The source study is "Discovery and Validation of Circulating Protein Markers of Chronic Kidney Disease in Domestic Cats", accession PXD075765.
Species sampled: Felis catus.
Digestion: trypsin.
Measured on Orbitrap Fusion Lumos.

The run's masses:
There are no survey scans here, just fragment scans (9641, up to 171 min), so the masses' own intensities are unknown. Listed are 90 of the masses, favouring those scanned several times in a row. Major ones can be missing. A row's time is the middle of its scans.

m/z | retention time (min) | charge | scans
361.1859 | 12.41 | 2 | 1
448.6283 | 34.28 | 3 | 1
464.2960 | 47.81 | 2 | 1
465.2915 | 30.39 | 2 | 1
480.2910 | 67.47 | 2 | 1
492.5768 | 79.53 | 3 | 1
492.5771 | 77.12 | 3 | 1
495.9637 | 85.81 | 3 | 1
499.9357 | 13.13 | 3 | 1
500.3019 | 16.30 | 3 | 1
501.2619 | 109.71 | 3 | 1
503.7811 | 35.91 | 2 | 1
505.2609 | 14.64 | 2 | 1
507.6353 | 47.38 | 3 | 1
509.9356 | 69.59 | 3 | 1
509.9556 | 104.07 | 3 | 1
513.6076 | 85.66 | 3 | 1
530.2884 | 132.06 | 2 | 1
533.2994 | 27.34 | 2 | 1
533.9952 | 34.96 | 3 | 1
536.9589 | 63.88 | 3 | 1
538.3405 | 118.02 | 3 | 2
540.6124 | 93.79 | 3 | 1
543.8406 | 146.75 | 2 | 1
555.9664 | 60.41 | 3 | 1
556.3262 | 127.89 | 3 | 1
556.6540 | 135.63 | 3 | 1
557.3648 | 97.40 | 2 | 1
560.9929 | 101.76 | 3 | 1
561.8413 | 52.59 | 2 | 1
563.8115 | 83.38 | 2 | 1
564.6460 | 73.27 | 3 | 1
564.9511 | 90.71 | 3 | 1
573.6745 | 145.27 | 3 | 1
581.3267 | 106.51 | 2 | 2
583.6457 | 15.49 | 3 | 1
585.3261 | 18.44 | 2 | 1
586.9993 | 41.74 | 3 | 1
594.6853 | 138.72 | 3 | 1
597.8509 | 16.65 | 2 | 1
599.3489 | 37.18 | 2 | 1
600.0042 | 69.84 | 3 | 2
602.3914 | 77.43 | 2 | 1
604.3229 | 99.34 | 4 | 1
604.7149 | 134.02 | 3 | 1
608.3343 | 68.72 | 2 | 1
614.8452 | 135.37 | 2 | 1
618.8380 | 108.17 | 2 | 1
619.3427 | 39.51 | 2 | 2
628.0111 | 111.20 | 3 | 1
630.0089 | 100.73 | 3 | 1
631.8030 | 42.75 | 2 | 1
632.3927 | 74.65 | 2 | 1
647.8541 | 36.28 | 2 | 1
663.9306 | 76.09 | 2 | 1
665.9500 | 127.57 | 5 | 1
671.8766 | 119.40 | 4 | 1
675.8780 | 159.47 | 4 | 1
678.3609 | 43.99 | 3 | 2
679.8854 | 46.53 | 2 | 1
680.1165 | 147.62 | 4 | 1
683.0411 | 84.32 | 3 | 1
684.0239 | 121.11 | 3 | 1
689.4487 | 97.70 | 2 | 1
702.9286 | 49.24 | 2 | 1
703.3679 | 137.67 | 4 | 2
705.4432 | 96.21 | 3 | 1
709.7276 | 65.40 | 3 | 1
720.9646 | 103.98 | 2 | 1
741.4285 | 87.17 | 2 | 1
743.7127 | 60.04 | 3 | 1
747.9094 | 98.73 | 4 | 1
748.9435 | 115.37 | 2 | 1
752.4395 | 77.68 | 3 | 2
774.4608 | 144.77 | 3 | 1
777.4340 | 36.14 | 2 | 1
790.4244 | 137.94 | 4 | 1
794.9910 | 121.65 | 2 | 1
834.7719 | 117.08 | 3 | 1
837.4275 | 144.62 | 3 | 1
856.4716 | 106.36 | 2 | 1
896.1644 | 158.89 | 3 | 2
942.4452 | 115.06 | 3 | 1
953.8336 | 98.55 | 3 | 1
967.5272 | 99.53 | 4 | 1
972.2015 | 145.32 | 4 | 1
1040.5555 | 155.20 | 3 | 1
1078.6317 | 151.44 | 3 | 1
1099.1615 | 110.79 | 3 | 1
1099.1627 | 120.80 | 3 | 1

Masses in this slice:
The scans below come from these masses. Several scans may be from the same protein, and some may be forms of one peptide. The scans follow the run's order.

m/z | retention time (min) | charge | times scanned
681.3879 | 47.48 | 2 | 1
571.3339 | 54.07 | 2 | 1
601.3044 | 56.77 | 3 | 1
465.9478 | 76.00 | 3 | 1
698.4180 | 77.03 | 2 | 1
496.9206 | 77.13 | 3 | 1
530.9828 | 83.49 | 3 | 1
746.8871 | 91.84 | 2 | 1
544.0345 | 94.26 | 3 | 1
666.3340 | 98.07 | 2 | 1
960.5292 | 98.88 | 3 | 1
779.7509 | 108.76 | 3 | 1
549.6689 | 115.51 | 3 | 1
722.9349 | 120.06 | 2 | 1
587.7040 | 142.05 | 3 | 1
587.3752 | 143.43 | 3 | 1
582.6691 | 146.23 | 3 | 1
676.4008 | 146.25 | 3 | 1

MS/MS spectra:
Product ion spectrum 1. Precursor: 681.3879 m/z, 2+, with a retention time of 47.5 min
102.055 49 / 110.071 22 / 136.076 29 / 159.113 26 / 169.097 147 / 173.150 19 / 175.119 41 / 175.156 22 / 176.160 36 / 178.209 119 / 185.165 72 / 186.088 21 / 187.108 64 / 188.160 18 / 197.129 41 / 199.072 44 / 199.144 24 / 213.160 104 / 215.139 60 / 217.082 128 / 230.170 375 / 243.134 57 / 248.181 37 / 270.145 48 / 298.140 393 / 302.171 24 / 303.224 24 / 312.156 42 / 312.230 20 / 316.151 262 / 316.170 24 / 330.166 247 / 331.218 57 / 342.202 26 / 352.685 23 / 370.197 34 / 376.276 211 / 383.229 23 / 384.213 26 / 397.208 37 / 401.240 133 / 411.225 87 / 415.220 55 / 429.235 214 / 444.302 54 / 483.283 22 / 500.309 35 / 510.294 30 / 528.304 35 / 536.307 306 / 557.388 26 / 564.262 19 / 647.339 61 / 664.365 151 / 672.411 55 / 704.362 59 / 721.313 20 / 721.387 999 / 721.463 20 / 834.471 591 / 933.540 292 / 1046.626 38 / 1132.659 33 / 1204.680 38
What it could be:
#1 VSEIVIGQC[Carbamidomethyl]K[TMT6plex], 99%
From: Histidine-rich glycoprotein (HRG, A0ABI7ZG80)
Matched peaks:
* 102.06 = imm(E)
* 159.11 = a2
* 169.10 = b2-H2O
* 185.17 = internal-IV-CO
* 186.09 = internal-GQ
* 187.11 = b2
* 199.07 = internal-SE-H2O
* 213.16 = internal-IV
* 215.14 = internal-EI-CO
* 217.08 = internal-SE
* 230.17 = tag ion
* 243.13 = internal-EI
* 298.14 = b3-H2O
* 312.16 = internal-SEI-H2O
* 316.15 = b3
* 330.17 = internal-SEI
* 342.20 = internal-EIV
* 376.28 = y1
* 401.24 = a4
* 411.23 = b4-H2O
* 429.24 = b4
* 500.31 = a5
* 510.29 = b5-H2O
* 528.30 = b5
* 536.31 = y2
* 647.34 = y3-NH3
* 664.37 = y3
* 704.36 = y4-NH3
* 721.39 = y4
* 834.47 = y5
* 933.54 = y6
* 1046.63 = y7

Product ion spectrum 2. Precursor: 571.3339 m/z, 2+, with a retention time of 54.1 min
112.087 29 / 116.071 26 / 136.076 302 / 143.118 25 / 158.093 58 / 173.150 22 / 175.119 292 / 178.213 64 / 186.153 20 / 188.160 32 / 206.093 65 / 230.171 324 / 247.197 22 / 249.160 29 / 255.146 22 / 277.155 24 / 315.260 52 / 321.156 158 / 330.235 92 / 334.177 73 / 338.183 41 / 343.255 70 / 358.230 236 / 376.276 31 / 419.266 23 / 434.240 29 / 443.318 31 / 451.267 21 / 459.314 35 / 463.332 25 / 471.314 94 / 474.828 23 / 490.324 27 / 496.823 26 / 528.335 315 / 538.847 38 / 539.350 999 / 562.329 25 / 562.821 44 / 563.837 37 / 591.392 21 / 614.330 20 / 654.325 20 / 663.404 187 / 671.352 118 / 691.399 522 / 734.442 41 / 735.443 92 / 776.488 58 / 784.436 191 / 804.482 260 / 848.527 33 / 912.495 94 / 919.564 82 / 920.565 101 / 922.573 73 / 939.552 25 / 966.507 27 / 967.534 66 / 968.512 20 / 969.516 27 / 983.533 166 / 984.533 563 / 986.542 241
What it could be:
#1 [TMT6plex]-QIGYIYR, 90%
From: Histidine-rich glycoprotein (HRG, A0ABI7ZG80)
Matched peaks:
* 112.09 = imm(R-NH3)
* 136.08 = imm(Y)
* 158.09 = y1-NH3
* 175.12 = y1
* 230.17 = tag ion
* 249.16 = internal-YI-CO
* 277.16 = internal-YI
* 321.16 = y2-NH3
* 330.24 = a1
* 334.18 = internal-IGY
* 338.18 = y2
* 358.23 = b1
* 434.24 = y3-NH3
* 443.32 = a2
* 451.27 = y3
* 471.31 = b2
* 528.34 = b3
* 562.33 = p-H2O^2
* 562.82 = p-NH3^2
* 614.33 = y4
* 654.33 = y5-NH3
* 663.40 = a4
* 671.35 = y5
* 691.40 = b4
* 776.49 = a5
* 784.44 = y6
* 804.48 = b5

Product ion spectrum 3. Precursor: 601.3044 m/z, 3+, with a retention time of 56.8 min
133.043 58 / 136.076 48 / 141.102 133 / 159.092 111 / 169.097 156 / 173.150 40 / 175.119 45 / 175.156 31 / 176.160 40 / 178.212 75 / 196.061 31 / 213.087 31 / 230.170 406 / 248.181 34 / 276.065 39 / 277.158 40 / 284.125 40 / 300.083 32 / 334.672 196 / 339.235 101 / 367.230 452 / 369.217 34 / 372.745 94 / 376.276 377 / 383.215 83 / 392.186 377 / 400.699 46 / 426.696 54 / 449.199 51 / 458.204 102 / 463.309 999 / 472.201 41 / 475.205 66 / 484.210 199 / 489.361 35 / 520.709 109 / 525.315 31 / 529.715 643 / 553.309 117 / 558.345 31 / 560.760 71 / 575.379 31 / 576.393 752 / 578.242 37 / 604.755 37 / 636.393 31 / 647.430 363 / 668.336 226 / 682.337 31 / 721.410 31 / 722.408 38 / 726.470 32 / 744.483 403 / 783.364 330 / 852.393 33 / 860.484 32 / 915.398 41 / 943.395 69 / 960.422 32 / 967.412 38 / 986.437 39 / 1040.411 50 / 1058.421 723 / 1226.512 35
What it could be:
#1 [TMT6plex]-HWDDC[Carbamidomethyl]DPALSK[TMT6plex], 99%
From: Histidine-rich glycoprotein (HRG, A0ABI7ZG80)
Matched peaks:
* 133.04 = imm(C(cam))
* 141.10 = internal-PA-CO
* 159.09 = imm(W)
* 169.10 = internal-PA
* 213.09 = internal-DP
* 230.17 = tag ion
* 276.07 = internal-DC[Carbamidomethyl]
* 277.16 = b2^2
* 284.13 = internal-DPA
* 334.67 = b3^2
* 339.24 = a1
* 367.23 = b1
* 369.22 = internal-PALS
* 372.75 = y5^2
* 376.28 = y1
* 392.19 = b4^2
* 463.31 = y2
* 472.20 = b5^2
* 520.71 = b6-H2O^2
* 525.32 = a2
* 529.72 = b6^2
* 553.31 = b2
* 576.39 = y3
* 578.24 = b7^2
* 604.76 = b8-H2O^2
* 647.43 = y4
* 668.34 = b3
* 726.47 = y5-H2O
* 744.48 = y5
* 783.36 = b4
* 915.40 = a5
* 943.40 = b5
* 1040.41 = b6-H2O
* 1058.42 = b6
* 1226.51 = b8

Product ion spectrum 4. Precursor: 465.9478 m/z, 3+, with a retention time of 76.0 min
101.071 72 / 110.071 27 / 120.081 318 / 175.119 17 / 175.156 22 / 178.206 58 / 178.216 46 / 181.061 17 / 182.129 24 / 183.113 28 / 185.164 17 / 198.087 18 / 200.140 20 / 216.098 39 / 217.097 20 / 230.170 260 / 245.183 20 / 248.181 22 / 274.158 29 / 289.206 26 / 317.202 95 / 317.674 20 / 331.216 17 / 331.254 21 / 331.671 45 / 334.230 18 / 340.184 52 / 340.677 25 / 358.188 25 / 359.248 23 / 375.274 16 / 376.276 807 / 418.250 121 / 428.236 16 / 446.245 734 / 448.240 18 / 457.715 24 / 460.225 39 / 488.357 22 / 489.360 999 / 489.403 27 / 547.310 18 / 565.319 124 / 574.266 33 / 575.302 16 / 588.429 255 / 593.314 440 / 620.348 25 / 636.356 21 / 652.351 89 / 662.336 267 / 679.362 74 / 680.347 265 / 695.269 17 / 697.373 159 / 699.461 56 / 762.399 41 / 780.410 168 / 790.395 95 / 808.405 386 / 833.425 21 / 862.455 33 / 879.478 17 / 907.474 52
What it could be:
#1 [TMT6plex]-SEFSQVLK[TMT6plex], 99%
From: Histidine-rich glycoprotein (HRG, A0ABI7ZG80)
Matched peaks:
* 101.07 = imm(Q)
* 120.08 = imm(F)
* 198.09 = internal-SQ-H2O
* 216.10 = internal-SQ
* 230.17 = tag ion
* 245.18 = y2^2
* 289.21 = a1
* 317.20 = b1
* 359.25 = y1-NH3
* 376.28 = y1
* 418.25 = a2
* 428.24 = b2-H2O
* 446.25 = b2
* 489.36 = y2
* 565.32 = a3
* 575.30 = b3-H2O
* 588.43 = y3
* 593.31 = b3
* 652.35 = a4
* 662.34 = b4-H2O
* 680.35 = b4
* 699.46 = y4-NH3
* 780.41 = a5
* 790.40 = b5-H2O
* 808.41 = b5
* 879.48 = a6
* 907.47 = b6

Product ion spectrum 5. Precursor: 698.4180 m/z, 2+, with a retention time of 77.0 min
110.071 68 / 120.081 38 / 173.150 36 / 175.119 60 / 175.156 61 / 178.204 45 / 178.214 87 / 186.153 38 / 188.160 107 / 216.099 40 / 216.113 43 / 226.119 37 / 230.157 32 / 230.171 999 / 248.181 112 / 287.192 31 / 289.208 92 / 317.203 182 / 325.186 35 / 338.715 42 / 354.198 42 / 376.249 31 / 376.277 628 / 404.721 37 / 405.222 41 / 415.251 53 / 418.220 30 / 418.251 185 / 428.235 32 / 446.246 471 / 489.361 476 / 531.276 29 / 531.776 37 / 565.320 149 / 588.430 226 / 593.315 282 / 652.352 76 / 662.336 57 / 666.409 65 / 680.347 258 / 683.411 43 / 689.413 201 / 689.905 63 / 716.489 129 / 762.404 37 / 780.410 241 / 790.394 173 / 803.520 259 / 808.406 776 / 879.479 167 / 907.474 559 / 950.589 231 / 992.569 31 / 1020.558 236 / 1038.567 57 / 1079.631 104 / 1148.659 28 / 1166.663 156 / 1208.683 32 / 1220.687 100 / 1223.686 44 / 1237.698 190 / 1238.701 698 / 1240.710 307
Same neutral mass as scan 4, at another charge. Recurring here: that scan's b2, b3, b4, b5, b6, y1, y2 and y3.
What it could be:
#1 [TMT6plex]-SEFSQVLK[TMT6plex], 99%
From: Histidine-rich glycoprotein (HRG, A0ABI7ZG80)
Matched peaks:
* 120.08 = imm(F)
* 216.10 = internal-SQ
* 230.17 = tag ion
* 289.21 = a1
* 317.20 = b1
* 376.28 = y1
* 418.25 = a2
* 428.24 = b2-H2O
* 446.25 = b2
* 489.36 = y2
* 565.32 = a3
* 588.43 = y3
* 593.32 = b3
* 652.35 = a4
* 662.34 = b4-H2O
* 680.35 = b4
* 689.41 = p-H2O^2
* 689.91 = p-NH3^2
* 716.49 = y4
* 780.41 = a5
* 790.39 = b5-H2O
* 803.52 = y5
* 808.41 = b5
* 879.48 = a6
* 907.47 = b6
* 950.59 = y6
* 992.57 = a7
* 1020.56 = b7
* 1079.63 = y7

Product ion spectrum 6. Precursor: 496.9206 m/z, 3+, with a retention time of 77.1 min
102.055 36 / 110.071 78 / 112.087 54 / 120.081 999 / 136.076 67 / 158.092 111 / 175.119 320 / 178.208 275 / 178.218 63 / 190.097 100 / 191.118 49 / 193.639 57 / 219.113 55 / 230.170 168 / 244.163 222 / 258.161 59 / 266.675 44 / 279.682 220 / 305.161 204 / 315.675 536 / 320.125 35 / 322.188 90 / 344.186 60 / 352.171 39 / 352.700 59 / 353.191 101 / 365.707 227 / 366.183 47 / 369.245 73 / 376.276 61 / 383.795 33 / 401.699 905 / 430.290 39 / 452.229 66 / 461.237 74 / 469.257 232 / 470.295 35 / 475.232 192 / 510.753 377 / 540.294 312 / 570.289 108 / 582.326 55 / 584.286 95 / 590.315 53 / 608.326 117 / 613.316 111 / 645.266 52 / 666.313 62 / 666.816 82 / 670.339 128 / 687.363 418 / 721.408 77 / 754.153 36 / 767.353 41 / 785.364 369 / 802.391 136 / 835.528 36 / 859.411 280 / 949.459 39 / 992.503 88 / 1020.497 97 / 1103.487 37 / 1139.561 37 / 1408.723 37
What it could be:
#1 [TMT6plex]-REN[Deamidated]GDFAFFR, 99%
From: Histidine-rich glycoprotein (HRG, A0ABI7ZG80)
Matched peaks:
* 102.06 = imm(E)
* 112.09 = imm(R-NH3)
* 120.08 = imm(F)
* 158.09 = y1-NH3
* 175.12 = y1
* 191.12 = internal-FA-CO
* 193.64 = b1^2
* 219.11 = internal-FA
* 230.17 = tag ion
* 258.16 = b2^2
* 305.16 = y2-NH3
* 315.68 = b3^2
* 320.13 = internal-GDF
* 322.19 = y2
* 344.19 = b4^2
* 366.18 = internal-FAF
* 401.70 = b5^2
* 452.23 = y3-NH3
* 469.26 = y3
* 475.23 = b6^2
* 510.75 = b7^2
* 540.29 = y4
* 584.29 = b8^2
* 613.32 = b3-NH3
* 670.34 = b4-NH3
* 687.36 = b4
* 785.36 = b5-NH3
* 802.39 = b5
* 859.41 = y7
* 949.46 = b6
* 992.50 = a7
* 1020.50 = b7
* 1103.49 = y9

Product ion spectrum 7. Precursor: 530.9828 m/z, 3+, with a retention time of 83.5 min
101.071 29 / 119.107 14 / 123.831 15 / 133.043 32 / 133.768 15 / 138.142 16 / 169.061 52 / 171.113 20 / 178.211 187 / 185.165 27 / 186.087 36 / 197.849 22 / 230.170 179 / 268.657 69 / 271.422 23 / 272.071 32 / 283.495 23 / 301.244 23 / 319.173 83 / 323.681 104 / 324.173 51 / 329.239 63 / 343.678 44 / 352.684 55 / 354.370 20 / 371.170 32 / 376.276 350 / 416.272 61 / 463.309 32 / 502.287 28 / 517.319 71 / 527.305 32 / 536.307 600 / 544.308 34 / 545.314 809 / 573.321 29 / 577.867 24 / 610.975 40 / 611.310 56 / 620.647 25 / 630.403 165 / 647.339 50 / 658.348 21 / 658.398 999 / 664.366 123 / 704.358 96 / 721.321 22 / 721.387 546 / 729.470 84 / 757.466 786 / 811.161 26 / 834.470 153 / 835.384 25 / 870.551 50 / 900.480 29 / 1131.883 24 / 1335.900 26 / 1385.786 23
Relative to scan 1, this peptide measures about 229.17 Da heavier. The peaks in common include that scan's y1, y2, y3, y4 and y5. Moved by the same mass: that scan's b2 to 416.27, b3 to 545.31, b4 to 658.40, b5 to 757.47.
What it could be:
#1 [TMT6plex]-VSEIVIGQC[Carbamidomethyl]K[TMT6plex], 99%
From: Histidine-rich glycoprotein (HRG, A0ABI7ZG80)
Matched peaks:
* 101.07 = imm(Q)
* 133.04 = imm(C(cam))
* 171.11 = internal-IG
* 186.09 = internal-GQ
* 230.17 = tag ion
* 268.66 = y2^2
* 301.24 = a1
* 324.17 = y3-NH3^2
* 329.24 = b1
* 352.68 = y4-NH3^2
* 376.28 = y1
* 416.27 = b2
* 517.32 = a3
* 527.31 = b3-H2O
* 536.31 = y2
* 545.31 = b3
* 630.40 = a4
* 647.34 = y3-NH3
* 658.40 = b4
* 664.37 = y3
* 704.36 = y4-NH3
* 721.39 = y4
* 729.47 = a5
* 757.47 = b5
* 834.47 = y5
* 870.55 = b6

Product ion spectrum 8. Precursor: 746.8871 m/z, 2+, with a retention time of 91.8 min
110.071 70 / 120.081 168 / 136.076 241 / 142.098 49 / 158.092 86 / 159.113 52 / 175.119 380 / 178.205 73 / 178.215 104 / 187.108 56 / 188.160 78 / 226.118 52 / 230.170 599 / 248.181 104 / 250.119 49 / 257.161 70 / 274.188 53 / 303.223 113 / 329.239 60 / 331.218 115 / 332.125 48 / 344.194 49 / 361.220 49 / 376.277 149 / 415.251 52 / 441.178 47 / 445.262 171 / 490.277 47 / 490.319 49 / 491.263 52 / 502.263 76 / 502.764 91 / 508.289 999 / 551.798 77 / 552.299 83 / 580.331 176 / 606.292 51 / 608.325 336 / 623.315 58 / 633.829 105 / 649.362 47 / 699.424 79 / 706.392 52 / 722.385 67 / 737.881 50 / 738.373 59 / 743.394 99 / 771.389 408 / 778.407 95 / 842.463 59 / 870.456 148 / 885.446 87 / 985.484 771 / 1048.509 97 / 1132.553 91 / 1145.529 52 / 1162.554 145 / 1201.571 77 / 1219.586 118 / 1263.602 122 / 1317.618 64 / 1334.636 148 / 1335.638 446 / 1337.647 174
What it could be:
#1 [TMT6plex]-TNYYVDFSVR, 99%
From: Histidine-rich glycoprotein (HRG, A0ABI7ZG80)
Matched peaks:
* 120.08 = imm(F)
* 136.08 = imm(Y)
* 158.09 = y1-NH3
* 159.11 = internal-SV-CO
* 175.12 = y1
* 187.11 = internal-SV
* 230.17 = tag ion
* 257.16 = y2-NH3
* 274.19 = y2
* 303.22 = a1
* 331.22 = b1
* 344.19 = y3-NH3
* 361.22 = y3
* 441.18 = internal-NYY
* 445.26 = b2
* 490.28 = y4-H2O
* 491.26 = y4-NH3
* 508.29 = y4
* 580.33 = a3
* 606.29 = y5-NH3
* 608.33 = b3
* 623.32 = y5
* 722.39 = y6
* 737.88 = p-H2O^2
* 738.37 = p-NH3^2
* 743.39 = a4
* 771.39 = b4
* 842.46 = a5
* 870.46 = b5
* 885.45 = y7
* 985.48 = b6
* 1048.51 = y8
* 1132.55 = b7
* 1145.53 = y9-NH3
* 1162.55 = y9
* 1201.57 = b8-H2O
* 1219.59 = b8

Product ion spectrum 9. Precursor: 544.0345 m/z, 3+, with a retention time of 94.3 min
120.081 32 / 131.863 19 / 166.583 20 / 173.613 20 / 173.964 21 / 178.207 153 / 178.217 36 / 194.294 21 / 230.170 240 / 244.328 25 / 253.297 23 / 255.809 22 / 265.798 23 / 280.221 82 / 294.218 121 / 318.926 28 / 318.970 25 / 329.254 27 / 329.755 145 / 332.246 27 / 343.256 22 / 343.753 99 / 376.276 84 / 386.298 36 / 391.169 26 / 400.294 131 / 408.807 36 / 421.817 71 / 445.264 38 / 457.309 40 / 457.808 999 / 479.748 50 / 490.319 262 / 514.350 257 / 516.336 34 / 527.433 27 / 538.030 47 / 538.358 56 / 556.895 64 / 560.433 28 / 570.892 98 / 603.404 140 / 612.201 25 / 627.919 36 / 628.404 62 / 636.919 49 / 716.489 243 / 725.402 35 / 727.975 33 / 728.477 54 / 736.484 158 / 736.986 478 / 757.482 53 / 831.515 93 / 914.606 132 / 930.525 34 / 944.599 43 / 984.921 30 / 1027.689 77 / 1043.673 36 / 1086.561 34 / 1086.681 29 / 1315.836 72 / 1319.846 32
What it could be:
#1 [TMT6plex]-K[TMT6plex]VLDLINK[TMT6plex], 99%
From: Histidine-rich glycoprotein (HRG, A0ABI7ZG80)
Matched peaks:
* 230.17 = tag ion
* 294.22 = b1^2
* 343.75 = b2^2
* 376.28 = y1
* 400.29 = b3^2
* 457.81 = b4^2
* 490.32 = y2
* 514.35 = b5^2
* 538.03 = p-H2O^3
* 538.36 = p-NH3^3
* 570.89 = b6^2
* 603.40 = y3
* 627.92 = b7^2
* 716.49 = y4
* 831.52 = y5
* 914.61 = b4
* 944.60 = y6
* 1027.69 = b5
* 1043.67 = y7

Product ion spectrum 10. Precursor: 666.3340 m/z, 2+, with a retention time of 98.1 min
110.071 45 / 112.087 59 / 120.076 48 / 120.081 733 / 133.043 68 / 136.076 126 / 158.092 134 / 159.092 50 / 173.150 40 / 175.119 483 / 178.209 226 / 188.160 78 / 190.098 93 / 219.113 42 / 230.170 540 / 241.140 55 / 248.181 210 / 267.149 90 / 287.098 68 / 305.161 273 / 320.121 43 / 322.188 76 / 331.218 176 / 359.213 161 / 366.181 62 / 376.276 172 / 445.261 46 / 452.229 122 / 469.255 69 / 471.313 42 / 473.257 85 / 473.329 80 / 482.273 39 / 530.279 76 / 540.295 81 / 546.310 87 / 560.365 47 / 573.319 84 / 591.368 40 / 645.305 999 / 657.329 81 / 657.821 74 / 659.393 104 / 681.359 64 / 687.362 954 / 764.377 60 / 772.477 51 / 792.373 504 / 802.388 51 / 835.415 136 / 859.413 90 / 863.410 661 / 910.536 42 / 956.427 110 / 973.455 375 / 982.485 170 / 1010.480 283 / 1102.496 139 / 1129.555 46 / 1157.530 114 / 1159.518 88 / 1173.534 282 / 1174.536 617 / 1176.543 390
Against scan 6, this peptide measures about 157.09 Da lighter. Shared peaks include scan 6's y1, y2, y3, y4 and y7. Moved by the same mass: that scan's b4 to 530.28 (b3 here), b5 to 645.31 (b4 here), b6 to 792.37 (b5 here), b7 to 863.41 (b6 here).
What it could be:
#1 [TMT6plex]-ENGDFAFFR, 99%
From: Histidine-rich glycoprotein (HRG, A0ABI7ZG80)
Matched peaks:
* 112.09 = imm(R-NH3)
* 120.08 = imm(F)
* 158.09 = y1-NH3
* 175.12 = y1
* 219.11 = internal-FA
* 230.17 = tag ion
* 287.10 = internal-NGD
* 305.16 = y2-NH3
* 322.19 = y2
* 331.22 = a1
* 359.21 = b1
* 366.18 = internal-FAF
* 445.26 = a2
* 452.23 = y3-NH3
* 469.26 = y3
* 473.26 = b2
* 530.28 = b3
* 540.30 = y4
* 645.31 = b4
* 657.33 = p-H2O^2
* 657.82 = p-NH3^2
* 687.36 = y5
* 764.38 = a5
* 792.37 = b5
* 802.39 = y6
* 835.42 = a6
* 859.41 = y7
* 863.41 = b6
* 956.43 = y8-NH3
* 973.46 = y8
* 982.49 = a7
* 1010.48 = b7

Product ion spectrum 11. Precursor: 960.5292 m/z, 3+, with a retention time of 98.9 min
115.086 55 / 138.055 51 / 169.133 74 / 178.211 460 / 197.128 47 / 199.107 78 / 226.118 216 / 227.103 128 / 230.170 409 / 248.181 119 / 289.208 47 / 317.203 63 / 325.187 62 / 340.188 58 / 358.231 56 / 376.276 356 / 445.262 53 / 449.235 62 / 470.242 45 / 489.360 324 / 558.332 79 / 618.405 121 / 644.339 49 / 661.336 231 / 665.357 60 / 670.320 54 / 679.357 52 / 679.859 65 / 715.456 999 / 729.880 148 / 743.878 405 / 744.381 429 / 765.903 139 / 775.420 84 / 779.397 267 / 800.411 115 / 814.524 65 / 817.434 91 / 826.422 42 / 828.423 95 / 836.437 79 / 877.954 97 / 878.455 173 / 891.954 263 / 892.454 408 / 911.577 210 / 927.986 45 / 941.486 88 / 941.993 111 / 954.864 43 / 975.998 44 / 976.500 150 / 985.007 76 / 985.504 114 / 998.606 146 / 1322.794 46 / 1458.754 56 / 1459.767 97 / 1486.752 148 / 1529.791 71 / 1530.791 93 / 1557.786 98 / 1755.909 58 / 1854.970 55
What it could be:
#1 [TMT6plex]-SQTDRPPFQAEAPQVSPVPELK[TMT6plex], 99%
From: Histidine-rich glycoprotein (HRG, A0ABI7ZG80)
Matched peaks:
* 169.13 = internal-PV-CO
* 197.13 = internal-PV
* 199.11 = internal-PE-CO
* 226.12 = internal-PQ
* 227.10 = internal-PE
* 230.17 = tag ion
* 289.21 = a1
* 317.20 = b1
* 325.19 = internal-PQV
* 340.19 = internal-PEL
* 358.23 = y4^2
* 376.28 = y1
* 445.26 = b2
* 449.24 = b6-NH3^2
* 470.24 = internal-PPFQ
* 489.36 = y2
* 618.41 = y3
* 661.34 = b4
* 670.32 = internal-PPFQAE
* 679.36 = b10^2
* 679.86 = b10^2 iso1
* 715.46 = y4
* 743.88 = b11^2
* 744.38 = b11^2 iso1
* 779.40 = b12^2
* 800.41 = b5-NH3
* 814.52 = y5
* 817.43 = b5
* 891.95 = b14^2
* 892.45 = b14^2 iso1
* 911.58 = y6
* 941.49 = b15^2
* 941.99 = b15^2 iso1
* 976.00 = b16-H2O^2
* 985.01 = b16^2
* 985.50 = b16^2 iso1
* 998.61 = y7
* 1322.79 = y10
* 1458.75 = a11
* 1459.77 = a11 iso1
* 1486.75 = b11
* 1529.79 = a12
* 1530.79 = a12 iso1
* 1557.79 = b12

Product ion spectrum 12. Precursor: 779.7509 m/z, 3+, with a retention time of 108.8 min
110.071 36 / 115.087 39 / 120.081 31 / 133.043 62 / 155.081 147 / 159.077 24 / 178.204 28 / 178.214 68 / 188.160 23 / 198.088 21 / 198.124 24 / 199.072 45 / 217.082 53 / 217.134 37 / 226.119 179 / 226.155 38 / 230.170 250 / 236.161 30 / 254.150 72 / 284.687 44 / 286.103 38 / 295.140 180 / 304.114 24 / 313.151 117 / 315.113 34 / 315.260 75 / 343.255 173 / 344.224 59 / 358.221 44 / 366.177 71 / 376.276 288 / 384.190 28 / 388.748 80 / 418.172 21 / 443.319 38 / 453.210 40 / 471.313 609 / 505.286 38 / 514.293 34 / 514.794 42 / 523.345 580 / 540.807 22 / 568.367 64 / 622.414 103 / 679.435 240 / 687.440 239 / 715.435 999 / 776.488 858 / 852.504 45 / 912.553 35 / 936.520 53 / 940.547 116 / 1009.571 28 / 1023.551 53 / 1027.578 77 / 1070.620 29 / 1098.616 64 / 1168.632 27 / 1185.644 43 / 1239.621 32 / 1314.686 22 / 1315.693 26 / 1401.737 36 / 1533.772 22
What it could be:
#1 [TMT6plex]-IQPFPQSASESC[Carbamidomethyl]PGVFK[TMT6plex], 99%
From: Histidine-rich glycoprotein (HRG, A0ABI7ZG80)
Matched peaks:
* 120.08 = imm(F)
* 133.04 = imm(C(cam))
* 155.08 = internal-PG
* 159.08 = internal-SA
* 198.12 = internal-QP-CO
* 199.07 = internal-SE-H2O
* 217.08 = internal-SE
* 226.12 = internal-QP
* 230.17 = tag ion
* 254.15 = internal-PGV
* 286.10 = internal-SES-H2O
* 295.14 = internal-PQS-H2O
* 304.11 = internal-SES
* 313.15 = internal-PQS
* 315.11 = internal-C[Carbamidomethyl]PG
* 315.26 = a1
* 343.26 = b1
* 376.28 = y1
* 384.19 = internal-PQSA
* 388.75 = y5^2
* 443.32 = a2
* 471.31 = b2
* 523.35 = y2
* 568.37 = b3
* 622.41 = y3
* 679.44 = y4
* 687.44 = a4
* 715.44 = b4
* 776.49 = y5
* 912.55 = a6
* 936.52 = y6
* 940.55 = b6
* 1009.57 = b7-H2O
* 1023.55 = y7
* 1027.58 = b7
* 1070.62 = a8
* 1098.62 = b8
* 1185.64 = b9
* 1239.62 = y9
* 1314.69 = b10
* 1315.69 = b10 iso1

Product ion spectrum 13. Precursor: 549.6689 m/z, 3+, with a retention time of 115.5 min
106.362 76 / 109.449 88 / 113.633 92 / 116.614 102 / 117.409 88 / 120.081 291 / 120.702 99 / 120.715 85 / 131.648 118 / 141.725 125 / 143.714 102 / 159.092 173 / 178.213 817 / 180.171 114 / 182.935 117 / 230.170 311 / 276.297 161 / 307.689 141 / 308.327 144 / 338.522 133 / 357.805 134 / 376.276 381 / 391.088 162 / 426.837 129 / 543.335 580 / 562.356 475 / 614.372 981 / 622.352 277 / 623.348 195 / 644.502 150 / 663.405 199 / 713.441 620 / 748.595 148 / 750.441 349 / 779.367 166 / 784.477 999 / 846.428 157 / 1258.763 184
What it could be:
#1 [TMT6plex]-AIEAVAISTWK[TMT6plex], 99%
From: Peptidase M1 leukotriene A4 hydrolase/aminopeptidase C-terminal domain-containing protein (RNPEP, A0ABI7YND1)
Matched peaks:
* 159.09 = imm(W)
* 230.17 = tag ion
* 376.28 = y1
* 543.34 = b3
* 562.36 = y2
* 614.37 = b4
* 663.41 = y3
* 713.44 = b5
* 750.44 = y4
* 784.48 = b6

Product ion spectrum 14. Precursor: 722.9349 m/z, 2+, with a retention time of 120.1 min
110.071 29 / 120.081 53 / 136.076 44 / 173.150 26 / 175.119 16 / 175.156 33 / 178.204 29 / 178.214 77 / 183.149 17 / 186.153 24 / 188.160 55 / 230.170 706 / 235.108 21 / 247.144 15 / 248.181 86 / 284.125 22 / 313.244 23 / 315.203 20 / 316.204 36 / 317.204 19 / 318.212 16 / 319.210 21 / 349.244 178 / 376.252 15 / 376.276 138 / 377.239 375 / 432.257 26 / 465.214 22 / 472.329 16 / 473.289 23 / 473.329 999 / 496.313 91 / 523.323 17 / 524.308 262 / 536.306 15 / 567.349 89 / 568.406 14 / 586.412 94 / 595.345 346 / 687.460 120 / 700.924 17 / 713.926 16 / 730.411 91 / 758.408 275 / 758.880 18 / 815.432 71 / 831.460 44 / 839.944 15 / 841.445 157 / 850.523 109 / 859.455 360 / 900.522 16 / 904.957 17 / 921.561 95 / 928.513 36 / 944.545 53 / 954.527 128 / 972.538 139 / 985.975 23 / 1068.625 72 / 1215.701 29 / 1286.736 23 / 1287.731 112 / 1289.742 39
What it could be:
#1 [TMT6plex]-FFAYTLPK[TMT6plex], 99%
From: Histidine-rich glycoprotein (HRG, A0ABI7ZG80)
Matched peaks:
* 120.08 = imm(F)
* 136.08 = imm(Y)
* 230.17 = tag ion
* 235.11 = internal-AY
* 349.24 = a1
* 376.28 = y1
* 377.24 = b1
* 473.33 = y2
* 496.31 = a2
* 524.31 = b2
* 567.35 = a3
* 568.41 = y3-H2O
* 586.41 = y3
* 595.35 = b3
* 687.46 = y4
* 713.93 = p-H2O^2
* 730.41 = a4
* 758.41 = b4
* 831.46 = a5
* 841.45 = b5-H2O
* 850.52 = y5
* 859.46 = b5
* 921.56 = y6
* 944.55 = a6
* 954.53 = b6-H2O
* 972.54 = b6
* 1068.63 = y7

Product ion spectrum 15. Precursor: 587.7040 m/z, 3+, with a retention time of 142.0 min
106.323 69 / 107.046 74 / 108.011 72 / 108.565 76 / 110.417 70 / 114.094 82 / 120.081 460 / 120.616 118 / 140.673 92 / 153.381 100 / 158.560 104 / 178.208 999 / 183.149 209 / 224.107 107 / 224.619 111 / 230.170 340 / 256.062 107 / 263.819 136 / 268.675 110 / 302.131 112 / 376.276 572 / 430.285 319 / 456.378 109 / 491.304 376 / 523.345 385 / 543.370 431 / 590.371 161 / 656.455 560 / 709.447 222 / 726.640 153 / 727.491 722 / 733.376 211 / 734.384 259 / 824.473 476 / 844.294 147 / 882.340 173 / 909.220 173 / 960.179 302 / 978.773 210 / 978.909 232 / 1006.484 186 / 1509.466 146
What it could be:
#1 [TMT6plex]-VTLLAPLN[Deamidated]SVFK[TMT6plex], 90%
From: Transforming growth factor-beta-induced protein ig-h3 (TGFBI, A0ABI7XWC1)
Matched peaks:
* 120.08 = imm(F)
* 230.17 = tag ion
* 376.28 = y1
* 430.29 = b2
* 523.35 = y2
* 543.37 = b3
* 656.46 = b4
* 709.45 = y4
* 727.49 = b5
* 824.47 = y5

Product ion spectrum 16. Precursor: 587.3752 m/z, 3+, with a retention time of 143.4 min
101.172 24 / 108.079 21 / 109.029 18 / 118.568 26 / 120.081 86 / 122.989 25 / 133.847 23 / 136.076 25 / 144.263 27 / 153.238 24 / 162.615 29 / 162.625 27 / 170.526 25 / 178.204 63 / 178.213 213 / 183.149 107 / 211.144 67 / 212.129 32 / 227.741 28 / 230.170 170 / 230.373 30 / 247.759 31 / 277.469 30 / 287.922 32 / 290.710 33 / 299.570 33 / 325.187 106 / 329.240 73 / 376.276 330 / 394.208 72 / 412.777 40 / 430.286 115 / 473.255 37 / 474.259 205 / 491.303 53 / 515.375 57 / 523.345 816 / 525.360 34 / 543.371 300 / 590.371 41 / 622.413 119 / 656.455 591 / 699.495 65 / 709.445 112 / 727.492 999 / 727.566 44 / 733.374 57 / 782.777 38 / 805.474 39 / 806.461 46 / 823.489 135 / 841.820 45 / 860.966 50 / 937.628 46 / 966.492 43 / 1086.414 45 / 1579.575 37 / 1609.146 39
Relative to scan 15, this peptide measures about 0.99 Da lighter. The peaks in common include scan 15's b2, b3, b4, b5, y1, y2 and y4. Shifted by that mass: that scan's y5 to 823.49.
What it could be:
#1 [TMT6plex]-VTLLAPLNSVFK[TMT6plex], 99%
From: Transforming growth factor-beta-induced protein ig-h3 (TGFBI, A0ABI7XWC1)
Matched peaks:
* 120.08 = imm(F)
* 183.15 = internal-PL-CO
* 211.14 = internal-PL
* 230.17 = tag ion
* 325.19 = internal-PLN
* 329.24 = b1
* 376.28 = y1
* 430.29 = b2
* 515.38 = a3
* 523.35 = y2
* 525.36 = b3-H2O
* 543.37 = b3
* 622.41 = y3
* 656.46 = b4
* 699.50 = a5
* 709.45 = y4
* 727.49 = b5
* 805.47 = y5-H2O
* 806.46 = y5-NH3
* 823.49 = y5
* 937.63 = b7

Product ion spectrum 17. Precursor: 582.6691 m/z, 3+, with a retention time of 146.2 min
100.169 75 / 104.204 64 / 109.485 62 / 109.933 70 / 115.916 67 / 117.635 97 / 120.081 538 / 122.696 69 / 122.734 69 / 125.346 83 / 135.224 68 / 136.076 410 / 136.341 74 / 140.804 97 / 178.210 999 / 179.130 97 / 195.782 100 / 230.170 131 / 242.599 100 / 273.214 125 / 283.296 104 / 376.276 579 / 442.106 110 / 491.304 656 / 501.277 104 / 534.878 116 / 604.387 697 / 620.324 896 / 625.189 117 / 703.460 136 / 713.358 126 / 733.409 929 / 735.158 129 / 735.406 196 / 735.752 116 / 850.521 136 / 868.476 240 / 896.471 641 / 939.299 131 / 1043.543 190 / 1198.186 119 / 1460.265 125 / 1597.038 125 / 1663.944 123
What it could be:
#1 [TMT6plex]-GAFDLYFVLDK[TMT6plex], 99%
From: Anthrax toxin receptor (ANTXR2, A0ABI7Y3E7)
Matched peaks:
* 120.08 = imm(F)
* 136.08 = imm(Y)
* 230.17 = tag ion
* 376.28 = y1
* 491.30 = y2
* 604.39 = y3
* 620.32 = b4
* 703.46 = y4
* 733.41 = b5
* 850.52 = y5
* 868.48 = a6
* 896.47 = b6
* 1043.54 = b7

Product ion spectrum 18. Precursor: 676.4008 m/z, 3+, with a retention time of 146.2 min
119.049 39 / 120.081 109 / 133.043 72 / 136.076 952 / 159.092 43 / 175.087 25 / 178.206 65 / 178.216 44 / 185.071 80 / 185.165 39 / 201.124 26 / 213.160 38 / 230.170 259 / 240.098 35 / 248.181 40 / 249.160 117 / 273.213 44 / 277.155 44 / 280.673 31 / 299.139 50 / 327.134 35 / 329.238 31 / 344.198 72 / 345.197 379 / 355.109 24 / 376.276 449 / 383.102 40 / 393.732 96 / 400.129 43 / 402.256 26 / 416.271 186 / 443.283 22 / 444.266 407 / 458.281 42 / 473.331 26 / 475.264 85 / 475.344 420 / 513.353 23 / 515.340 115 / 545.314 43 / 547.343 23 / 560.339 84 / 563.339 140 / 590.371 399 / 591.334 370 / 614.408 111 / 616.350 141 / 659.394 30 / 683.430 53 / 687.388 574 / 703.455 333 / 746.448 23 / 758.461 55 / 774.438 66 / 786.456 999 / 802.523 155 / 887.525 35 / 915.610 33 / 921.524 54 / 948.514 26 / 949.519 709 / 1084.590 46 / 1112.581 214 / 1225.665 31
What it could be:
#1 [TMT6plex]-VESAAVYYLVLDVK[TMT6plex], 99%
From: Histidine-rich glycoprotein (HRG, A0ABI7ZG80)
Matched peaks:
* 136.08 = imm(Y)
* 185.17 = internal-LV-CO
* 213.16 = internal-LV
* 230.17 = tag ion
* 249.16 = internal-YL-CO
* 277.16 = internal-YL
* 299.14 = internal-YY-CO
* 327.13 = internal-YY
* 329.24 = b1
* 376.28 = y1
* 458.28 = b2
* 475.34 = y2
* 545.31 = b3
* 590.37 = y3
* 616.35 = b4
* 659.39 = a5
* 687.39 = b5
* 703.46 = y4
* 758.46 = a6
* 786.46 = b6
* 802.52 = y5
* 915.61 = y6
* 921.52 = a7
* 949.52 = b7
* 1084.59 = a8
* 1112.58 = b8
* 1225.67 = b9

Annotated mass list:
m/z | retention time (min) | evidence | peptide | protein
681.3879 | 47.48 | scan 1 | VSEIVIGQC[Carbamidomethyl]K[TMT6plex] | HRG
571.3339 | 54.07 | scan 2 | [TMT6plex]-QIGYIYR | HRG
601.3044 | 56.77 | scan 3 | [TMT6plex]-HWDDC[Carbamidomethyl]DPALSK[TMT6plex] | HRG
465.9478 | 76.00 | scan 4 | [TMT6plex]-SEFSQVLK[TMT6plex] | HRG
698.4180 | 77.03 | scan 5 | [TMT6plex]-SEFSQVLK[TMT6plex] | HRG
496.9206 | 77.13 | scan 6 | [TMT6plex]-REN[Deamidated]GDFAFFR | HRG
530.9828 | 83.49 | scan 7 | [TMT6plex]-VSEIVIGQC[Carbamidomethyl]K[TMT6plex] | HRG
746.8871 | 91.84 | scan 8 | [TMT6plex]-TNYYVDFSVR | HRG
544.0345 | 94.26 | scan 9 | [TMT6plex]-K[TMT6plex]VLDLINK[TMT6plex] | HRG
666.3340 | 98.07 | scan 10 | [TMT6plex]-ENGDFAFFR | HRG
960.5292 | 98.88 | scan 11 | [TMT6plex]-SQTDRPPFQAEAPQVSPVPELK[TMT6plex] | HRG
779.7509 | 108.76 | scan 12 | [TMT6plex]-IQPFPQSASESC[Carbamidomethyl]PGVFK[TMT6plex] | HRG
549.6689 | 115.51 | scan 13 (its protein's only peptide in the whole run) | [TMT6plex]-AIEAVAISTWK[TMT6plex] | RNPEP (rests on one peptide)
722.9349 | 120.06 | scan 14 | [TMT6plex]-FFAYTLPK[TMT6plex] | HRG
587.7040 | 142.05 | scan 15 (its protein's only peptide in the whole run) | [TMT6plex]-VTLLAPLN[Deamidated]SVFK[TMT6plex] | TGFBI (rests on one peptide)
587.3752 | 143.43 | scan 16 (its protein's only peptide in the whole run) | [TMT6plex]-VTLLAPLNSVFK[TMT6plex] | TGFBI (rests on one peptide)
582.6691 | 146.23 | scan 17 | [TMT6plex]-GAFDLYFVLDK[TMT6plex] | ANTXR2
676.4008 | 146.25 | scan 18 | [TMT6plex]-VESAAVYYLVLDVK[TMT6plex] | HRG

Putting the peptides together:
- Scans 1, 2, 3, 4, 5, 6, 7, 8, 9, 10, 11, 12, 14 and 18: 12 peptides of Histidine-rich glycoprotein (HRG, A0ABI7ZG80). These scans cover residues 50-57, 78-91, 102-112, 114-123, 183-192, 208-217, 322-343, 489-495 and 528-560 of its 571 residues.